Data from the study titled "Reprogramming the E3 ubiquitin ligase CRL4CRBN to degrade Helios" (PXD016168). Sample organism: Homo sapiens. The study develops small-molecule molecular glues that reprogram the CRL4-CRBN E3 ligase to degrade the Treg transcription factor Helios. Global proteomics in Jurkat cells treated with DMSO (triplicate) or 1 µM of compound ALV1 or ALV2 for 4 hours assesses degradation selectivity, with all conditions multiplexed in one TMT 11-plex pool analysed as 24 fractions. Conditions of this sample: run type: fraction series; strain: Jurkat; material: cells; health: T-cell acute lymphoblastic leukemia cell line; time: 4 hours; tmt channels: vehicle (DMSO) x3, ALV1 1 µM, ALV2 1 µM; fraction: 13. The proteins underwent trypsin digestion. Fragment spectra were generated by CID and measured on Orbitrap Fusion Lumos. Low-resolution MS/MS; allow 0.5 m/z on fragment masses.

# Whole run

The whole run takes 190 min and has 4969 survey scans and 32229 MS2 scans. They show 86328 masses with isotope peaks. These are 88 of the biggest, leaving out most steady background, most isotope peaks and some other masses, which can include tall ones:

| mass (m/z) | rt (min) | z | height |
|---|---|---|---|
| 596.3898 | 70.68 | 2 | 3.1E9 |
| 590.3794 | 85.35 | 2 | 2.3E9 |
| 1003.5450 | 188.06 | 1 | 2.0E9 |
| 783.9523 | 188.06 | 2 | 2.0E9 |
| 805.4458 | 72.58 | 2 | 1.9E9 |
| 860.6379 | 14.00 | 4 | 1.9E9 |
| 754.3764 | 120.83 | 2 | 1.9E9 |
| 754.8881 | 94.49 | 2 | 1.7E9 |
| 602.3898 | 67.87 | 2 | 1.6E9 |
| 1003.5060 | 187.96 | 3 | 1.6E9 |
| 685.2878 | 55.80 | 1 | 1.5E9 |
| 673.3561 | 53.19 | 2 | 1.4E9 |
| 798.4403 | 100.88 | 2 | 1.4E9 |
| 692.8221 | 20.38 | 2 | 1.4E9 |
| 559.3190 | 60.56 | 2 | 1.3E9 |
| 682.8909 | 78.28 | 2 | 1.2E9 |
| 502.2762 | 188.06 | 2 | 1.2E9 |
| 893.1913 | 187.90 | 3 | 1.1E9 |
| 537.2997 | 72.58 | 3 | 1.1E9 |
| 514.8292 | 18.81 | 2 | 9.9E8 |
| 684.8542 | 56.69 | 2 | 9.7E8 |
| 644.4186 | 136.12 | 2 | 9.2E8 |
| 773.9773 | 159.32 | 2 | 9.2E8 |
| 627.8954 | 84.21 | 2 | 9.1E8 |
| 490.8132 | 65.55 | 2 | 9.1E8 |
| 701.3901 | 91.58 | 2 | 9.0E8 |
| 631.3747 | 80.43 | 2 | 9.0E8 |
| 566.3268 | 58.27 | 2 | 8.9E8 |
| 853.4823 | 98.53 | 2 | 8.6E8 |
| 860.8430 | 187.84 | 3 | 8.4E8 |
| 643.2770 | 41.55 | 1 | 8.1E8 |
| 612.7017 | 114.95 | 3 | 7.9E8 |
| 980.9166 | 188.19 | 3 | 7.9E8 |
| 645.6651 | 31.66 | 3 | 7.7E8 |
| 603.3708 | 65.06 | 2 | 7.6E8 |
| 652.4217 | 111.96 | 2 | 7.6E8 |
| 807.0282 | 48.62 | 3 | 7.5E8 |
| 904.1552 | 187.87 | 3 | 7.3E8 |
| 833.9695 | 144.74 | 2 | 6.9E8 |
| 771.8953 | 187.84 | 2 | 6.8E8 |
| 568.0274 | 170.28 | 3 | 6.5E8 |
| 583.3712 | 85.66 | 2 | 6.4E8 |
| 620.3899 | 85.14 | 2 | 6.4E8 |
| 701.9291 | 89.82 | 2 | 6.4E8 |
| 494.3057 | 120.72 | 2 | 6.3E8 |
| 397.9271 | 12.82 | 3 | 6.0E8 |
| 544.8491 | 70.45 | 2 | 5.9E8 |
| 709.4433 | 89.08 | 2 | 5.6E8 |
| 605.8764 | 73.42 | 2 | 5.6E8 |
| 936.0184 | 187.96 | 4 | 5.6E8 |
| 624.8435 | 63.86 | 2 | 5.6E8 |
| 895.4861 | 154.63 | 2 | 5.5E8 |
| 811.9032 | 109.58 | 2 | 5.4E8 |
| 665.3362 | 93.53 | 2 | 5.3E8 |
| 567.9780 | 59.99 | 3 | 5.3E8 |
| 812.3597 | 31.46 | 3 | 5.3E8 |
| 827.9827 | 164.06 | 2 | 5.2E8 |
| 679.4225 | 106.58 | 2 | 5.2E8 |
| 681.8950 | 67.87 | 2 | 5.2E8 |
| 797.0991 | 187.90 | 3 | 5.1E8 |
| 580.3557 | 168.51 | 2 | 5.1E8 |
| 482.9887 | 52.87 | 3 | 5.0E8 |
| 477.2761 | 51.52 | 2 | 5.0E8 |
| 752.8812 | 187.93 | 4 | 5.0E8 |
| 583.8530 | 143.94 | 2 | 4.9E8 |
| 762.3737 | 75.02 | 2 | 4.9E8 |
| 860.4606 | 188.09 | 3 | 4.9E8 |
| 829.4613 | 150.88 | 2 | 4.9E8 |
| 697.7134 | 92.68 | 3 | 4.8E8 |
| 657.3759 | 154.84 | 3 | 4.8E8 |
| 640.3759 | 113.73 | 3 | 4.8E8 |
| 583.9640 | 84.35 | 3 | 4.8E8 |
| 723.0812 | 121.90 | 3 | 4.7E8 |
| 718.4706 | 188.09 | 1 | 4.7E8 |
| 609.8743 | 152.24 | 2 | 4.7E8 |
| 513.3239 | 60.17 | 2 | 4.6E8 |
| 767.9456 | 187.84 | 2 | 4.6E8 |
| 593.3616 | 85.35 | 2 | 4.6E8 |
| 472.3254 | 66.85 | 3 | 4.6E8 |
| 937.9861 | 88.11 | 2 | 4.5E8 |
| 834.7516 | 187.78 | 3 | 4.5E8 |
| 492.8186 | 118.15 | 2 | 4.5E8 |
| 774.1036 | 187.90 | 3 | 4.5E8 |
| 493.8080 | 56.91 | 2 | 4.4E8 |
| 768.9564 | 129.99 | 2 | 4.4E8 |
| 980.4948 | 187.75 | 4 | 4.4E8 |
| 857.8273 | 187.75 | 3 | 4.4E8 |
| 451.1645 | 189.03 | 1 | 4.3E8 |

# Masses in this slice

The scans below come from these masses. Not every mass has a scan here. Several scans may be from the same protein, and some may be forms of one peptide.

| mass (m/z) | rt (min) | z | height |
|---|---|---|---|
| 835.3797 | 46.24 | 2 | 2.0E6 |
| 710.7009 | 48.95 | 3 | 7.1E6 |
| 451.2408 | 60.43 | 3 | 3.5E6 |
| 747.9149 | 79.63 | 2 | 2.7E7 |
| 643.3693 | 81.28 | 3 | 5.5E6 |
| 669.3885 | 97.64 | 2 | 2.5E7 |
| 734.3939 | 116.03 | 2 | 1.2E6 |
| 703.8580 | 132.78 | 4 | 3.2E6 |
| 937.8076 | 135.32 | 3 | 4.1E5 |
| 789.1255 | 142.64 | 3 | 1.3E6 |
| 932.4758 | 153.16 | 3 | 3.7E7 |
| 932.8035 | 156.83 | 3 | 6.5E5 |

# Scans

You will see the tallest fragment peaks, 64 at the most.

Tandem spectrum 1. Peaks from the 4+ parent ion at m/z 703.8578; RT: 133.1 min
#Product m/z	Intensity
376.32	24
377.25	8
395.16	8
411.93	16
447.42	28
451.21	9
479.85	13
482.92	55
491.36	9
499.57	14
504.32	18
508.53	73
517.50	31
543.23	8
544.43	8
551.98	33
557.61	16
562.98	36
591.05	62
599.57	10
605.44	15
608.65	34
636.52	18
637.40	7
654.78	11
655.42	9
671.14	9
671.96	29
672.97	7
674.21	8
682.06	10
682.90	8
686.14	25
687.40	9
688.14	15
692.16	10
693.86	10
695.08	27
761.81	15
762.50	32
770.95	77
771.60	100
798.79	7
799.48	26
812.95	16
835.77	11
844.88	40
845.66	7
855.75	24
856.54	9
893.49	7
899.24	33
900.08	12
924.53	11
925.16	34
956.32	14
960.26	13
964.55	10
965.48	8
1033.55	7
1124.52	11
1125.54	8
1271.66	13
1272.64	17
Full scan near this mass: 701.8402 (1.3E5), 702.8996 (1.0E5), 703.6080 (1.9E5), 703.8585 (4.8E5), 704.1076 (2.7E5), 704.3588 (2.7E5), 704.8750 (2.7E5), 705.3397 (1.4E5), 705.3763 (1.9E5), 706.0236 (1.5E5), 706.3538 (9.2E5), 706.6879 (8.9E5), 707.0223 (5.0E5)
Marked peaks:
376.32,y1 +K[TMT6plex]
504.32,y2 +Q
605.44,y3 +T
479.85,y6 2+ +PQQ
508.53,y7 2+ +G
551.98,y8 2+ +S
608.65,y9 2+ +I
770.95,y12 2+ +PDI
844.88,y13 2+ +F
924.53,y14 2+ +C[Carbamidomethyl]
960.26,y15 2+ +A
893.49,b6
964.55,b7 +A
482.92,b7 2+
1124.52,b8 +C[Carbamidomethyl]
562.98,b8 2+
1271.66,b9 +F
798.79,b12 2+ +PDI
855.75,b13 2+ +I
899.24,b14 2+ +S
1125.54,b8 isotope
Leading candidate: [TMT6plex]-M[Oxidation]TSQEAAC[Carbamidomethyl]FPDIISGPQQTQK[TMT6plex] selected as M+1, probability 99%
From: Lysine-specific histone demethylase 1A (KDM1A, O60341)

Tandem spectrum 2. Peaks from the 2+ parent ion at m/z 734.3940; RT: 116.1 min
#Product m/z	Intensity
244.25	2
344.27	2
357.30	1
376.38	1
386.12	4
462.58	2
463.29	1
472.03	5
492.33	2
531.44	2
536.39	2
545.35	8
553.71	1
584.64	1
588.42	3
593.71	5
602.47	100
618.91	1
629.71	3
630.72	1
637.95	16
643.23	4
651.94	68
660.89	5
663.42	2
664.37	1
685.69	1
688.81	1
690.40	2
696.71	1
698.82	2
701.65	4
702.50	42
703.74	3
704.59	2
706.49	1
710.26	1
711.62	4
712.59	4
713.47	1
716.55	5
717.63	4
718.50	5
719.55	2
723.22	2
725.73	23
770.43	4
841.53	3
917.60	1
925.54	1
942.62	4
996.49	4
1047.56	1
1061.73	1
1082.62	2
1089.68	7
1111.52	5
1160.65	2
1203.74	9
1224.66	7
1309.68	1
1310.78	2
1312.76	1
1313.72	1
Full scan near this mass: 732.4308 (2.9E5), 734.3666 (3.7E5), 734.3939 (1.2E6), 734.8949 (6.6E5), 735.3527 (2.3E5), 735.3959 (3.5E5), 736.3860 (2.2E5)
Marked peaks:
1082.62,y10
770.43,b5
841.53,b6 +A
942.62,b7 +T
1089.68,b8 +F
545.35,b8 2+
1203.74,b9 +N
602.47,b9 2+
651.94,b10 2+ +V
725.73,parent-H2O 2+
Leading candidate: [TMT6plex]-RPASEATFNVF, probability 99%
From: Unconventional myosin-XVIIIa (MYO18A, Q92614)

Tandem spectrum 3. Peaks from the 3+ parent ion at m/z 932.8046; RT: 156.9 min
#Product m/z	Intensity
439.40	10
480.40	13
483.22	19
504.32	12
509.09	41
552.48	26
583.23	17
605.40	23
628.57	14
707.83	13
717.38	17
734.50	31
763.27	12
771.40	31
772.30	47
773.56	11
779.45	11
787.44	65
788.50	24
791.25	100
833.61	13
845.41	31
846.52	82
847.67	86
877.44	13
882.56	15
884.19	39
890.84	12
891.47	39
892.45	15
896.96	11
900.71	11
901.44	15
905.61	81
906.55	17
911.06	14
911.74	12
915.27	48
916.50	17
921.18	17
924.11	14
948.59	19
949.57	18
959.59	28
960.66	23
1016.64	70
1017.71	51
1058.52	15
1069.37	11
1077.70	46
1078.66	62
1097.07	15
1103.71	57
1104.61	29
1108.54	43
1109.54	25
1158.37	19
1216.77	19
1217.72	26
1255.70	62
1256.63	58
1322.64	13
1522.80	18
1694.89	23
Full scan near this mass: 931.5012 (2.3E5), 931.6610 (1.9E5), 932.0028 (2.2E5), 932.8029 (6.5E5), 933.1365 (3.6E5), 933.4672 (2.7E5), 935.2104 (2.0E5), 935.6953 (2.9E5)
Marked peaks:
504.32,y2 +QK[TMT6plex]
605.40,y3 +T
734.50,y4 +Q[Deamidated]
959.59,y6 +PQ
480.40,y6 2+
1016.64,y7 +G
509.09,y7 2+
1103.71,y8 +S
552.48,y8 2+
1216.77,y9 +I
771.40,y12 2+ +PDI
845.41,y13 2+ +F
877.44,b6
439.40,b6 2+
948.59,b7 +A
1108.54,b8 +C[Carbamidomethyl]
1255.70,b9 +F
628.57,b9 2+
791.25,b12 2+ +PDI
847.67,b13 2+ +I
717.38,y4-NH3
1017.71,y7 isotope
1104.61,y8 isotope
1109.54,b8 isotope
1256.63,b9 isotope
Leading candidate: [TMT6plex]-MTSQEAAC[Carbamidomethyl]FPDIISGPQQ[Deamidated]TQK[TMT6plex], probability 75% or [TMT6plex]-MTSQEAAC[Carbamidomethyl]FPDIISGPQ[Deamidated]QTQK[TMT6plex], probability 15%
The doubt is over which residue is modified.
From: Lysine-specific histone demethylase 1A (KDM1A, O60341)

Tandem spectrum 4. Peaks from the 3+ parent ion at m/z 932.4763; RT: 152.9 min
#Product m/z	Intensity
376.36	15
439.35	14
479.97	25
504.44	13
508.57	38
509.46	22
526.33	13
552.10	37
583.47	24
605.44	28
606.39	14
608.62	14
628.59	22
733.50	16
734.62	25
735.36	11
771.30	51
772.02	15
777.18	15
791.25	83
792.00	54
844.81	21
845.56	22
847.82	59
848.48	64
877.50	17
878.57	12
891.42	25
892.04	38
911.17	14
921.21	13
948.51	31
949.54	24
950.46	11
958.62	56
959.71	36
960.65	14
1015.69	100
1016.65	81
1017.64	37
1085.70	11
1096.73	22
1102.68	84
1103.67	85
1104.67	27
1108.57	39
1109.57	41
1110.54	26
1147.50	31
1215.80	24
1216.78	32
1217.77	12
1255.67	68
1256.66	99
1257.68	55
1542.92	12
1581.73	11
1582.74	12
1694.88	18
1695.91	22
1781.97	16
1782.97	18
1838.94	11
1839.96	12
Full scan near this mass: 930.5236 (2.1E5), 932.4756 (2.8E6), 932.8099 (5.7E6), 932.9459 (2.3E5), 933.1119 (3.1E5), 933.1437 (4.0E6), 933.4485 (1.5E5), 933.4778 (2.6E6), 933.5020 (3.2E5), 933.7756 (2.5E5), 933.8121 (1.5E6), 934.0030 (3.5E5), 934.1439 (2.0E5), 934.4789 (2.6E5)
Marked peaks:
376.36,y1 +K[TMT6plex]
504.44,y2 +Q
605.44,y3 +T
733.50,y4 +Q
958.62,y6 +PQ
479.97,y6 2+
1015.69,y7 +G
508.57,y7 2+
1102.68,y8 +S
552.10,y8 2+
1215.80,y9 +I
608.62,y9 2+
771.30,y12 2+ +PDI
844.81,y13 2+ +F
877.50,b6
439.35,b6 2+
948.51,b7 +A
1108.57,b8 +C[Carbamidomethyl]
1255.67,b9 +F
628.59,b9 2+
734.62,b11 2+ +PD
791.25,b12 2+ +I
847.82,b13 2+ +I
891.42,b14 2+ +S
1085.70,y8-NH3
606.39,y3 isotope
878.57,b6 isotope
949.54,b7 isotope
959.71,y6 isotope
1016.65,y7 isotope
Leading candidate: [TMT6plex]-MTSQEAAC[Carbamidomethyl]FPDIISGPQQTQK[TMT6plex], probability 99%
From: Lysine-specific histone demethylase 1A (KDM1A, O60341)

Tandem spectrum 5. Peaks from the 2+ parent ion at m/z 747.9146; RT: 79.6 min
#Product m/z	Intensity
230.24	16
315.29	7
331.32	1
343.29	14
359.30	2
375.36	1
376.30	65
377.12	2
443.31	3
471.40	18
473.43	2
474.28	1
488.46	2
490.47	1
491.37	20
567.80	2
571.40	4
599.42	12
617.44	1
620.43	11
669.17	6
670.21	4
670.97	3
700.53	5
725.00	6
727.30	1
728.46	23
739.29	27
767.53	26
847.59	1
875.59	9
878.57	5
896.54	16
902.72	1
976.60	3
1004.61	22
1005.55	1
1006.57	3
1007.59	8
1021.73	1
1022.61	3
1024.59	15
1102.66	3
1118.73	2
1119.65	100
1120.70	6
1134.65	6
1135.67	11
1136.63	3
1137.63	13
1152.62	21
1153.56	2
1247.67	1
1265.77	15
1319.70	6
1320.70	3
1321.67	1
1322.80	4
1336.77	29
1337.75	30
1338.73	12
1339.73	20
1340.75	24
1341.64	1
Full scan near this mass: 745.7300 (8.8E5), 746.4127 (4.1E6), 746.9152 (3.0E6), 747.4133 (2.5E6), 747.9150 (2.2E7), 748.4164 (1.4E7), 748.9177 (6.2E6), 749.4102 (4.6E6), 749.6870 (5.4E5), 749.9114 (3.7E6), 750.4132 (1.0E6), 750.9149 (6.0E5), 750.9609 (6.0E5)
Marked peaks:
376.30,y1 +K[TMT6plex]
491.37,y2 +D
620.43,y3 +E
767.53,y4 +F
896.54,y5 +E
1024.59,y6 +Q
1152.62,y7 +Q
343.29,b1 +[TMT6plex]-L
471.40,b2 +Q
599.42,b3 +Q
728.46,b4 +E
875.59,b5 +F
1004.61,b6 +E
1119.65,b7 +D
359.30,y1-NH3
878.57,y5-H2O
1006.57,y6-H2O
1007.59,y6-NH3
1134.65,y7-H2O
1135.67,y7-NH3
1102.66,b7-NH3
315.29,a1
443.31,a2
571.40,a3
700.53,a4
976.60,a6
739.29,parent-H2O 2+
377.12,y1 isotope
1005.55,b6 isotope
1120.70,b7 isotope
1136.63,y7-NH3 isotope
1153.56,y7 isotope
Leading candidate: [TMT6plex]-LQQEFEDK[TMT6plex], probability 99%
From: Unconventional myosin-XVIIIa (MYO18A, Q92614)

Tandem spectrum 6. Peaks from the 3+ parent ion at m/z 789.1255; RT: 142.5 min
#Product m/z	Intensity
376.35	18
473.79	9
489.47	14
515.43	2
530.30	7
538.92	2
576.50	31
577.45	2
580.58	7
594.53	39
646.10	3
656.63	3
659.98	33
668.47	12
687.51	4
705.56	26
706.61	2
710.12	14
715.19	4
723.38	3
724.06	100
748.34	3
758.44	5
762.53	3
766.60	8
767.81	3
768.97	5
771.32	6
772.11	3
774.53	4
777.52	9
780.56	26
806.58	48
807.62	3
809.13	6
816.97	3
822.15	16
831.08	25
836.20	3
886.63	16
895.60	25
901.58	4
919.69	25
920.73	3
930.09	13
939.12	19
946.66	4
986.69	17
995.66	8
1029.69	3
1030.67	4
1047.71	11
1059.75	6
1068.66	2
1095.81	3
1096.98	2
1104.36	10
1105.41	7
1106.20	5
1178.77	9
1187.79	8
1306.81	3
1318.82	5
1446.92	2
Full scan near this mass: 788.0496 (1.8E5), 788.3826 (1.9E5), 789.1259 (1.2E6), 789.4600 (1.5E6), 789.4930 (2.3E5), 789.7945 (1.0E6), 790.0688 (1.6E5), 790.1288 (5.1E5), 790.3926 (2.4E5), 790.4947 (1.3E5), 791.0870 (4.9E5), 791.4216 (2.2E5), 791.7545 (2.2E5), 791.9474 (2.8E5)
Marked peaks:
376.35,y1 +K[TMT6plex]
489.47,y2 +L
576.50,y3 +S
705.56,y4 +E
806.58,y5 +T
919.69,y6 +L
1047.71,y7 +Q
1178.77,y8 +M
1306.81,y9 +Q
946.66,b4
473.79,b4 2+
1059.75,b5 +L
1187.79,b6 +Q
594.53,b6 2+
1318.82,b7 +M
659.98,b7 2+
1446.92,b8 +Q
724.06,b8 2+
780.56,b9 2+ +L
831.08,b10 2+ +T
895.60,b11 2+ +E
939.12,b12 2+ +S
995.66,b13 2+ +L
687.51,y4-H2O
901.58,y6-H2O
1029.69,y7-H2O
1030.67,y7-NH3
515.43,y7-H2O 2+
822.15,b10-H2O 2+
886.63,b11-H2O 2+
930.09,b12-H2O 2+
986.69,b13-H2O 2+
577.45,y3 isotope
706.61,y4 isotope
807.62,y5 isotope
920.73,y6 isotope
Leading candidate: [TMT6plex]-K[TMT6plex]ETELQMQLTESLK[TMT6plex], probability 99%
From: FK506-binding protein 15 (FKBP15, Q5T1M5)

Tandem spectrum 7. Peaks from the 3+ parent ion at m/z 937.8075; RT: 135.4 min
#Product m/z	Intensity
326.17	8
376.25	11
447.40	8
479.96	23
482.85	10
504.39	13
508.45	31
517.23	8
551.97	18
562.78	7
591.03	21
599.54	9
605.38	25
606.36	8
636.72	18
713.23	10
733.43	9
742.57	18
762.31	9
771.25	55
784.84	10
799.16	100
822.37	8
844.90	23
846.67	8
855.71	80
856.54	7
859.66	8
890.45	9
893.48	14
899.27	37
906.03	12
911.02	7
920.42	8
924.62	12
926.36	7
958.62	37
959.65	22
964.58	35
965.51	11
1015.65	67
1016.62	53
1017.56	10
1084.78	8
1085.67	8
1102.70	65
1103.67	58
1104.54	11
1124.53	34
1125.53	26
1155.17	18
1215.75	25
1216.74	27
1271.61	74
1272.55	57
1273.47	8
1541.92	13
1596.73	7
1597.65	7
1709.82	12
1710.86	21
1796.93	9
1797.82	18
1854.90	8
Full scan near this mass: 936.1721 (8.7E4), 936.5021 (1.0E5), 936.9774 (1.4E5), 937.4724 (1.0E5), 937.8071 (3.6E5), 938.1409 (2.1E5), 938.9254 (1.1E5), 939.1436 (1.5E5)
Against scan 4, the neutral mass is about 15.99 Da heavier. The peaks in common include scan 4's y6 2+, y7, y7 2+, y8, y8 2+, y9, y12 2+ and y13 2+. Moved by the same mass, divided by the ion's charge: scan 4's b6 to 893.48, b6 2+ to 447.40, b7 to 964.58, b8 to 1124.53, b9 to 1271.61.
Marked peaks:
376.25,y1 +K[TMT6plex]
504.39,y2 +Q
605.38,y3 +T
733.43,y4 +Q
958.62,y6 +PQ
479.96,y6 2+
1015.65,y7 +G
508.45,y7 2+
1102.70,y8 +S
551.97,y8 2+
1215.75,y9 +I
771.25,y12 2+ +PDI
844.90,y13 2+ +F
924.62,y14 2+ +C[Carbamidomethyl]
822.37,b5
893.48,b6 +A
447.40,b6 2+
964.58,b7 +A
482.85,b7 2+
1124.53,b8 +C[Carbamidomethyl]
562.78,b8 2+
1271.61,b9 +F
742.57,b11 2+ +PD
1596.73,b12 +I
799.16,b12 2+
1709.82,b13 +I
855.71,b13 2+
1796.93,b14 +S
899.27,b14 2+
1084.78,y8-H2O
1085.67,y8-NH3
846.67,b13-H2O 2+
606.36,y3 isotope
959.65,y6 isotope
965.51,b7 isotope
1016.62,y7 isotope
1103.67,y8 isotope
1125.53,b8 isotope
1272.55,b9 isotope
1597.65,b12 isotope
Leading candidate: [TMT6plex]-M[Oxidation]TSQEAAC[Carbamidomethyl]FPDIISGPQQTQK[TMT6plex], probability 99%
From: Lysine-specific histone demethylase 1A (KDM1A, O60341)

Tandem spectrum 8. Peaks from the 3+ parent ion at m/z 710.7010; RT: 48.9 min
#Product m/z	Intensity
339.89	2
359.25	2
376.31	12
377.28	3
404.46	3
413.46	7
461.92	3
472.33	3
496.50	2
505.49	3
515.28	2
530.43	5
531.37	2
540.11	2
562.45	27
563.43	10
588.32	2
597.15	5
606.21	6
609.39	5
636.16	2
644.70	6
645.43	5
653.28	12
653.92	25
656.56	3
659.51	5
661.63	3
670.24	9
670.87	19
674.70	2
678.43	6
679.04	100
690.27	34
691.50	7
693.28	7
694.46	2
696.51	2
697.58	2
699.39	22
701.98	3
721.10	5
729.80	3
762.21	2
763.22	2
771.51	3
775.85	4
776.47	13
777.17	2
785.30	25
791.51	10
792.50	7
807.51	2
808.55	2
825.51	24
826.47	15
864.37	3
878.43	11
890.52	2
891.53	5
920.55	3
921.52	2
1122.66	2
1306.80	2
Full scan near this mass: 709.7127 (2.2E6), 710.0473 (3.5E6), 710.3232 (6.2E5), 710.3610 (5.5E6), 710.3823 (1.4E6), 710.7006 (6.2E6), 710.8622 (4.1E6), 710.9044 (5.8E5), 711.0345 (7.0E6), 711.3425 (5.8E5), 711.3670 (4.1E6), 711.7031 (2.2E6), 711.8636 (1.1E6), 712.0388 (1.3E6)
Marked peaks:
376.31,y1 +K[TMT6plex]
562.45,y2 +W
690.27,y3 +Q
791.51,y4 +T
920.55,y5 +E
653.28,y9 2+
472.33,b2 +[TMT6plex]-EL
609.39,b3 +H
696.51,b4 +S
825.51,b5 +E
461.92,b6 2+ +P
505.49,b7 2+ +S
670.24,b10 2+ +SNE
721.10,b11 2+ +T
785.30,b12 2+ +Q
678.43,b4-H2O
807.51,b5-H2O
377.28,y1 isotope
563.43,y2 isotope
826.47,b5 isotope
Leading candidate: [TMT6plex]-ELHSEPSSNETQWK[TMT6plex], probability 99%
From: Protein FAM204A (FAM204A, Q9H8W3)

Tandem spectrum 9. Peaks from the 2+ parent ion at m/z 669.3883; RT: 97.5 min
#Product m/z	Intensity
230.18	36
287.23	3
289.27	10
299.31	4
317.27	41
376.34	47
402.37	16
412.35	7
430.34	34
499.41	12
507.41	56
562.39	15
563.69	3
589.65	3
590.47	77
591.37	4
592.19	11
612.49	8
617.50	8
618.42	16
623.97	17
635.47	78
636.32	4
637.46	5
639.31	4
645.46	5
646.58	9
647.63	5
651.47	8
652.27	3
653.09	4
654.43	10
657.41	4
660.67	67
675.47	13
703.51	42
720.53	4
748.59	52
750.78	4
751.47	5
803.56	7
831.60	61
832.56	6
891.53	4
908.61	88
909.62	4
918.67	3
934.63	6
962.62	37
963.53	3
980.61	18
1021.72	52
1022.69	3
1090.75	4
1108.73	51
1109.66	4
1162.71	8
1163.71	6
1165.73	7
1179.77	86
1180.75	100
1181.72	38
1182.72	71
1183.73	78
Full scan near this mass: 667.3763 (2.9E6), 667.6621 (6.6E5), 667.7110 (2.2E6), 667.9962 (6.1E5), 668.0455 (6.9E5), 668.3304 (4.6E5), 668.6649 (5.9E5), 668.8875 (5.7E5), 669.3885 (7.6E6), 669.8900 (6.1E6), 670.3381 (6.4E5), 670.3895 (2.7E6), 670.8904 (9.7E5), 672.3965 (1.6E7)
Marked peaks:
376.34,y1 +K[TMT6plex]
507.41,y2 +M
635.47,y3 +Q
748.59,y4 +I
908.61,y5 +C[Carbamidomethyl]
1021.72,y6 +L
317.27,b1 +[TMT6plex]-S
430.34,b2 +L
590.47,b3 +C[Carbamidomethyl]
703.51,b4 +I
831.60,b5 +Q
962.62,b6 +M
617.50,y3-H2O
618.42,y3-NH3
891.53,y5-NH3
412.35,b2-H2O
289.27,a1
402.37,a2
562.39,a3
675.47,a4
803.56,a5
934.63,a6
660.67,parent-H2O 2+
591.37,b3 isotope
636.32,y3 isotope
832.56,b5 isotope
909.62,y5 isotope
963.53,b6 isotope
1022.69,y6 isotope
Leading candidate: [TMT6plex]-SLC[Carbamidomethyl]IQMK[TMT6plex], probability 99%
From: Unconventional myosin-XVIIIa (MYO18A, Q92614)

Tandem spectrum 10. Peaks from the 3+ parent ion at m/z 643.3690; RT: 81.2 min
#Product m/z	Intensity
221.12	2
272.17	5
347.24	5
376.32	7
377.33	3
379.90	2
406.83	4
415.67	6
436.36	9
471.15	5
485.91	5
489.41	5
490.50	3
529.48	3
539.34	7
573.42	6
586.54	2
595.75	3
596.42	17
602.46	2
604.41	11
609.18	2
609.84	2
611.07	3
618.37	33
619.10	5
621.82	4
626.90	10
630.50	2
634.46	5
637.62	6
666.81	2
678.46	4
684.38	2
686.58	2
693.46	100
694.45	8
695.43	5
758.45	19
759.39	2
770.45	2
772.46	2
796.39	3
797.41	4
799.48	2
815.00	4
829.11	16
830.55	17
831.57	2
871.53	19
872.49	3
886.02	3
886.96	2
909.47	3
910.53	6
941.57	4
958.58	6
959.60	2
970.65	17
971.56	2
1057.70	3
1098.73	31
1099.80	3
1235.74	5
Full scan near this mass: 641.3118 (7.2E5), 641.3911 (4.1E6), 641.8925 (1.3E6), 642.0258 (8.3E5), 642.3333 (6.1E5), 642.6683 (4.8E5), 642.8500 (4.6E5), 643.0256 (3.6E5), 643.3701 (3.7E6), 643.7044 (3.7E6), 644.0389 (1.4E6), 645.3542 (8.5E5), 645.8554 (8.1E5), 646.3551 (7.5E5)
Marked peaks:
272.17,y2 +PR
539.34,y5 +PGI
596.42,y6 +G
693.46,y7 +P
347.24,y7 2+
830.55,y8 +H
958.58,y9 +Q
1057.70,y10 +V
529.48,y10 2+
678.46,y13 2+ +GQL
573.42,b3 +[TMT6plex]-TLE
630.50,b4 +G
758.45,b5 +Q
871.53,b6 +L
436.36,b6 2+
970.65,b7 +V
1098.73,b8 +Q
1235.74,b9 +H
618.37,b9 2+
772.46,b13 2+
829.11,b14 2+ +I
941.57,y9-NH3
602.46,a4
694.45,y7 isotope
759.39,b5 isotope
831.57,y8 isotope
872.49,b6 isotope
959.60,y9 isotope
971.56,b7 isotope
1099.80,b8 isotope
Leading candidate: [TMT6plex]-TLEGQLVQHPGPGIPR, probability 99%
From: Unconventional myosin-XVIIIa (MYO18A, Q92614)

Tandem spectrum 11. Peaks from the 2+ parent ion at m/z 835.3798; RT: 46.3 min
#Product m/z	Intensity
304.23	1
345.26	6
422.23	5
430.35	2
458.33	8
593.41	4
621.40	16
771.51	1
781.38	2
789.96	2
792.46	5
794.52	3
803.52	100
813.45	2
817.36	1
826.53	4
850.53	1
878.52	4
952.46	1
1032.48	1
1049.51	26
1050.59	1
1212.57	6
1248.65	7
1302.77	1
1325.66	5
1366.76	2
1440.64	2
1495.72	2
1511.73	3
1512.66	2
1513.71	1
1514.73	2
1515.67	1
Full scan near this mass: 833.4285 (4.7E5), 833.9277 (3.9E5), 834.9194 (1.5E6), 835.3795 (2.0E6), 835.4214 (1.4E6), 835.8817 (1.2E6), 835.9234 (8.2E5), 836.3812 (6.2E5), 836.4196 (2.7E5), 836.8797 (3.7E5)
Marked peaks:
422.23,y3 +C[Carbamidomethyl]SR
792.46,y7
1049.51,y9 +PC[Carbamidomethyl]
1212.57,y10 +Y
1325.66,y11 +L
345.26,b1 +[TMT6plex]-D
458.33,b2 +L
621.40,b3 +Y
878.52,b5 +PC[Carbamidomethyl]
1248.65,b9
1495.72,b11 +C[Carbamidomethyl]S
430.35,a2
593.41,a3
826.53,parent-H2O 2+
1050.59,y9 isotope
Leading candidate: [TMT6plex]-DLYPC[Carbamidomethyl]PGTDC[Carbamidomethyl]SR, probability 99%
From: Zinc finger protein Rlf (RLF, Q13129)

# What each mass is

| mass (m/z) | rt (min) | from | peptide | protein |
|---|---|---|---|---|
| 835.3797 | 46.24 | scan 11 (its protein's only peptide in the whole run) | [TMT6plex]-DLYPC[Carbamidomethyl]PGTDC[Carbamidomethyl]SR | RLF (rests on one peptide) |
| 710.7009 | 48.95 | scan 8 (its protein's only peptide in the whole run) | [TMT6plex]-ELHSEPSSNETQWK[TMT6plex] | FAM204A (rests on one peptide) |
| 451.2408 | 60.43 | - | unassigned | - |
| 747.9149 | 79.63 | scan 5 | [TMT6plex]-LQQEFEDK[TMT6plex] | MYO18A |
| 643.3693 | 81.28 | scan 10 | [TMT6plex]-TLEGQLVQHPGPGIPR | MYO18A |
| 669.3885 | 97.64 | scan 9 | [TMT6plex]-SLC[Carbamidomethyl]IQMK[TMT6plex] | MYO18A |
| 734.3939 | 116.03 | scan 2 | [TMT6plex]-RPASEATFNVF | MYO18A |
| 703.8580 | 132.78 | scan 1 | [TMT6plex]-M[Oxidation]TSQEAAC[Carbamidomethyl]FPDIISGPQQTQK[TMT6plex] selected as M+1 | KDM1A |
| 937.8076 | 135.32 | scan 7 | [TMT6plex]-M[Oxidation]TSQEAAC[Carbamidomethyl]FPDIISGPQQTQK[TMT6plex] | KDM1A |
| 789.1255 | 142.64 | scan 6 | [TMT6plex]-K[TMT6plex]ETELQMQLTESLK[TMT6plex] | FKBP15 |
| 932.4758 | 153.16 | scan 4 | [TMT6plex]-MTSQEAAC[Carbamidomethyl]FPDIISGPQQTQK[TMT6plex] | KDM1A |
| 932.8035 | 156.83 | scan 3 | [TMT6plex]-MTSQEAAC[Carbamidomethyl]FPDIISGPQQ[Deamidated]TQK[TMT6plex] (site uncertain) | KDM1A |

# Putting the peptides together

- Scans 2, 5, 9 and 10: 4 peptides of Unconventional myosin-XVIIIa (MYO18A, Q92614). These scans cover residues 171-186, 588-598, 1020-1026 and 1389-1396 of its 2054 residues.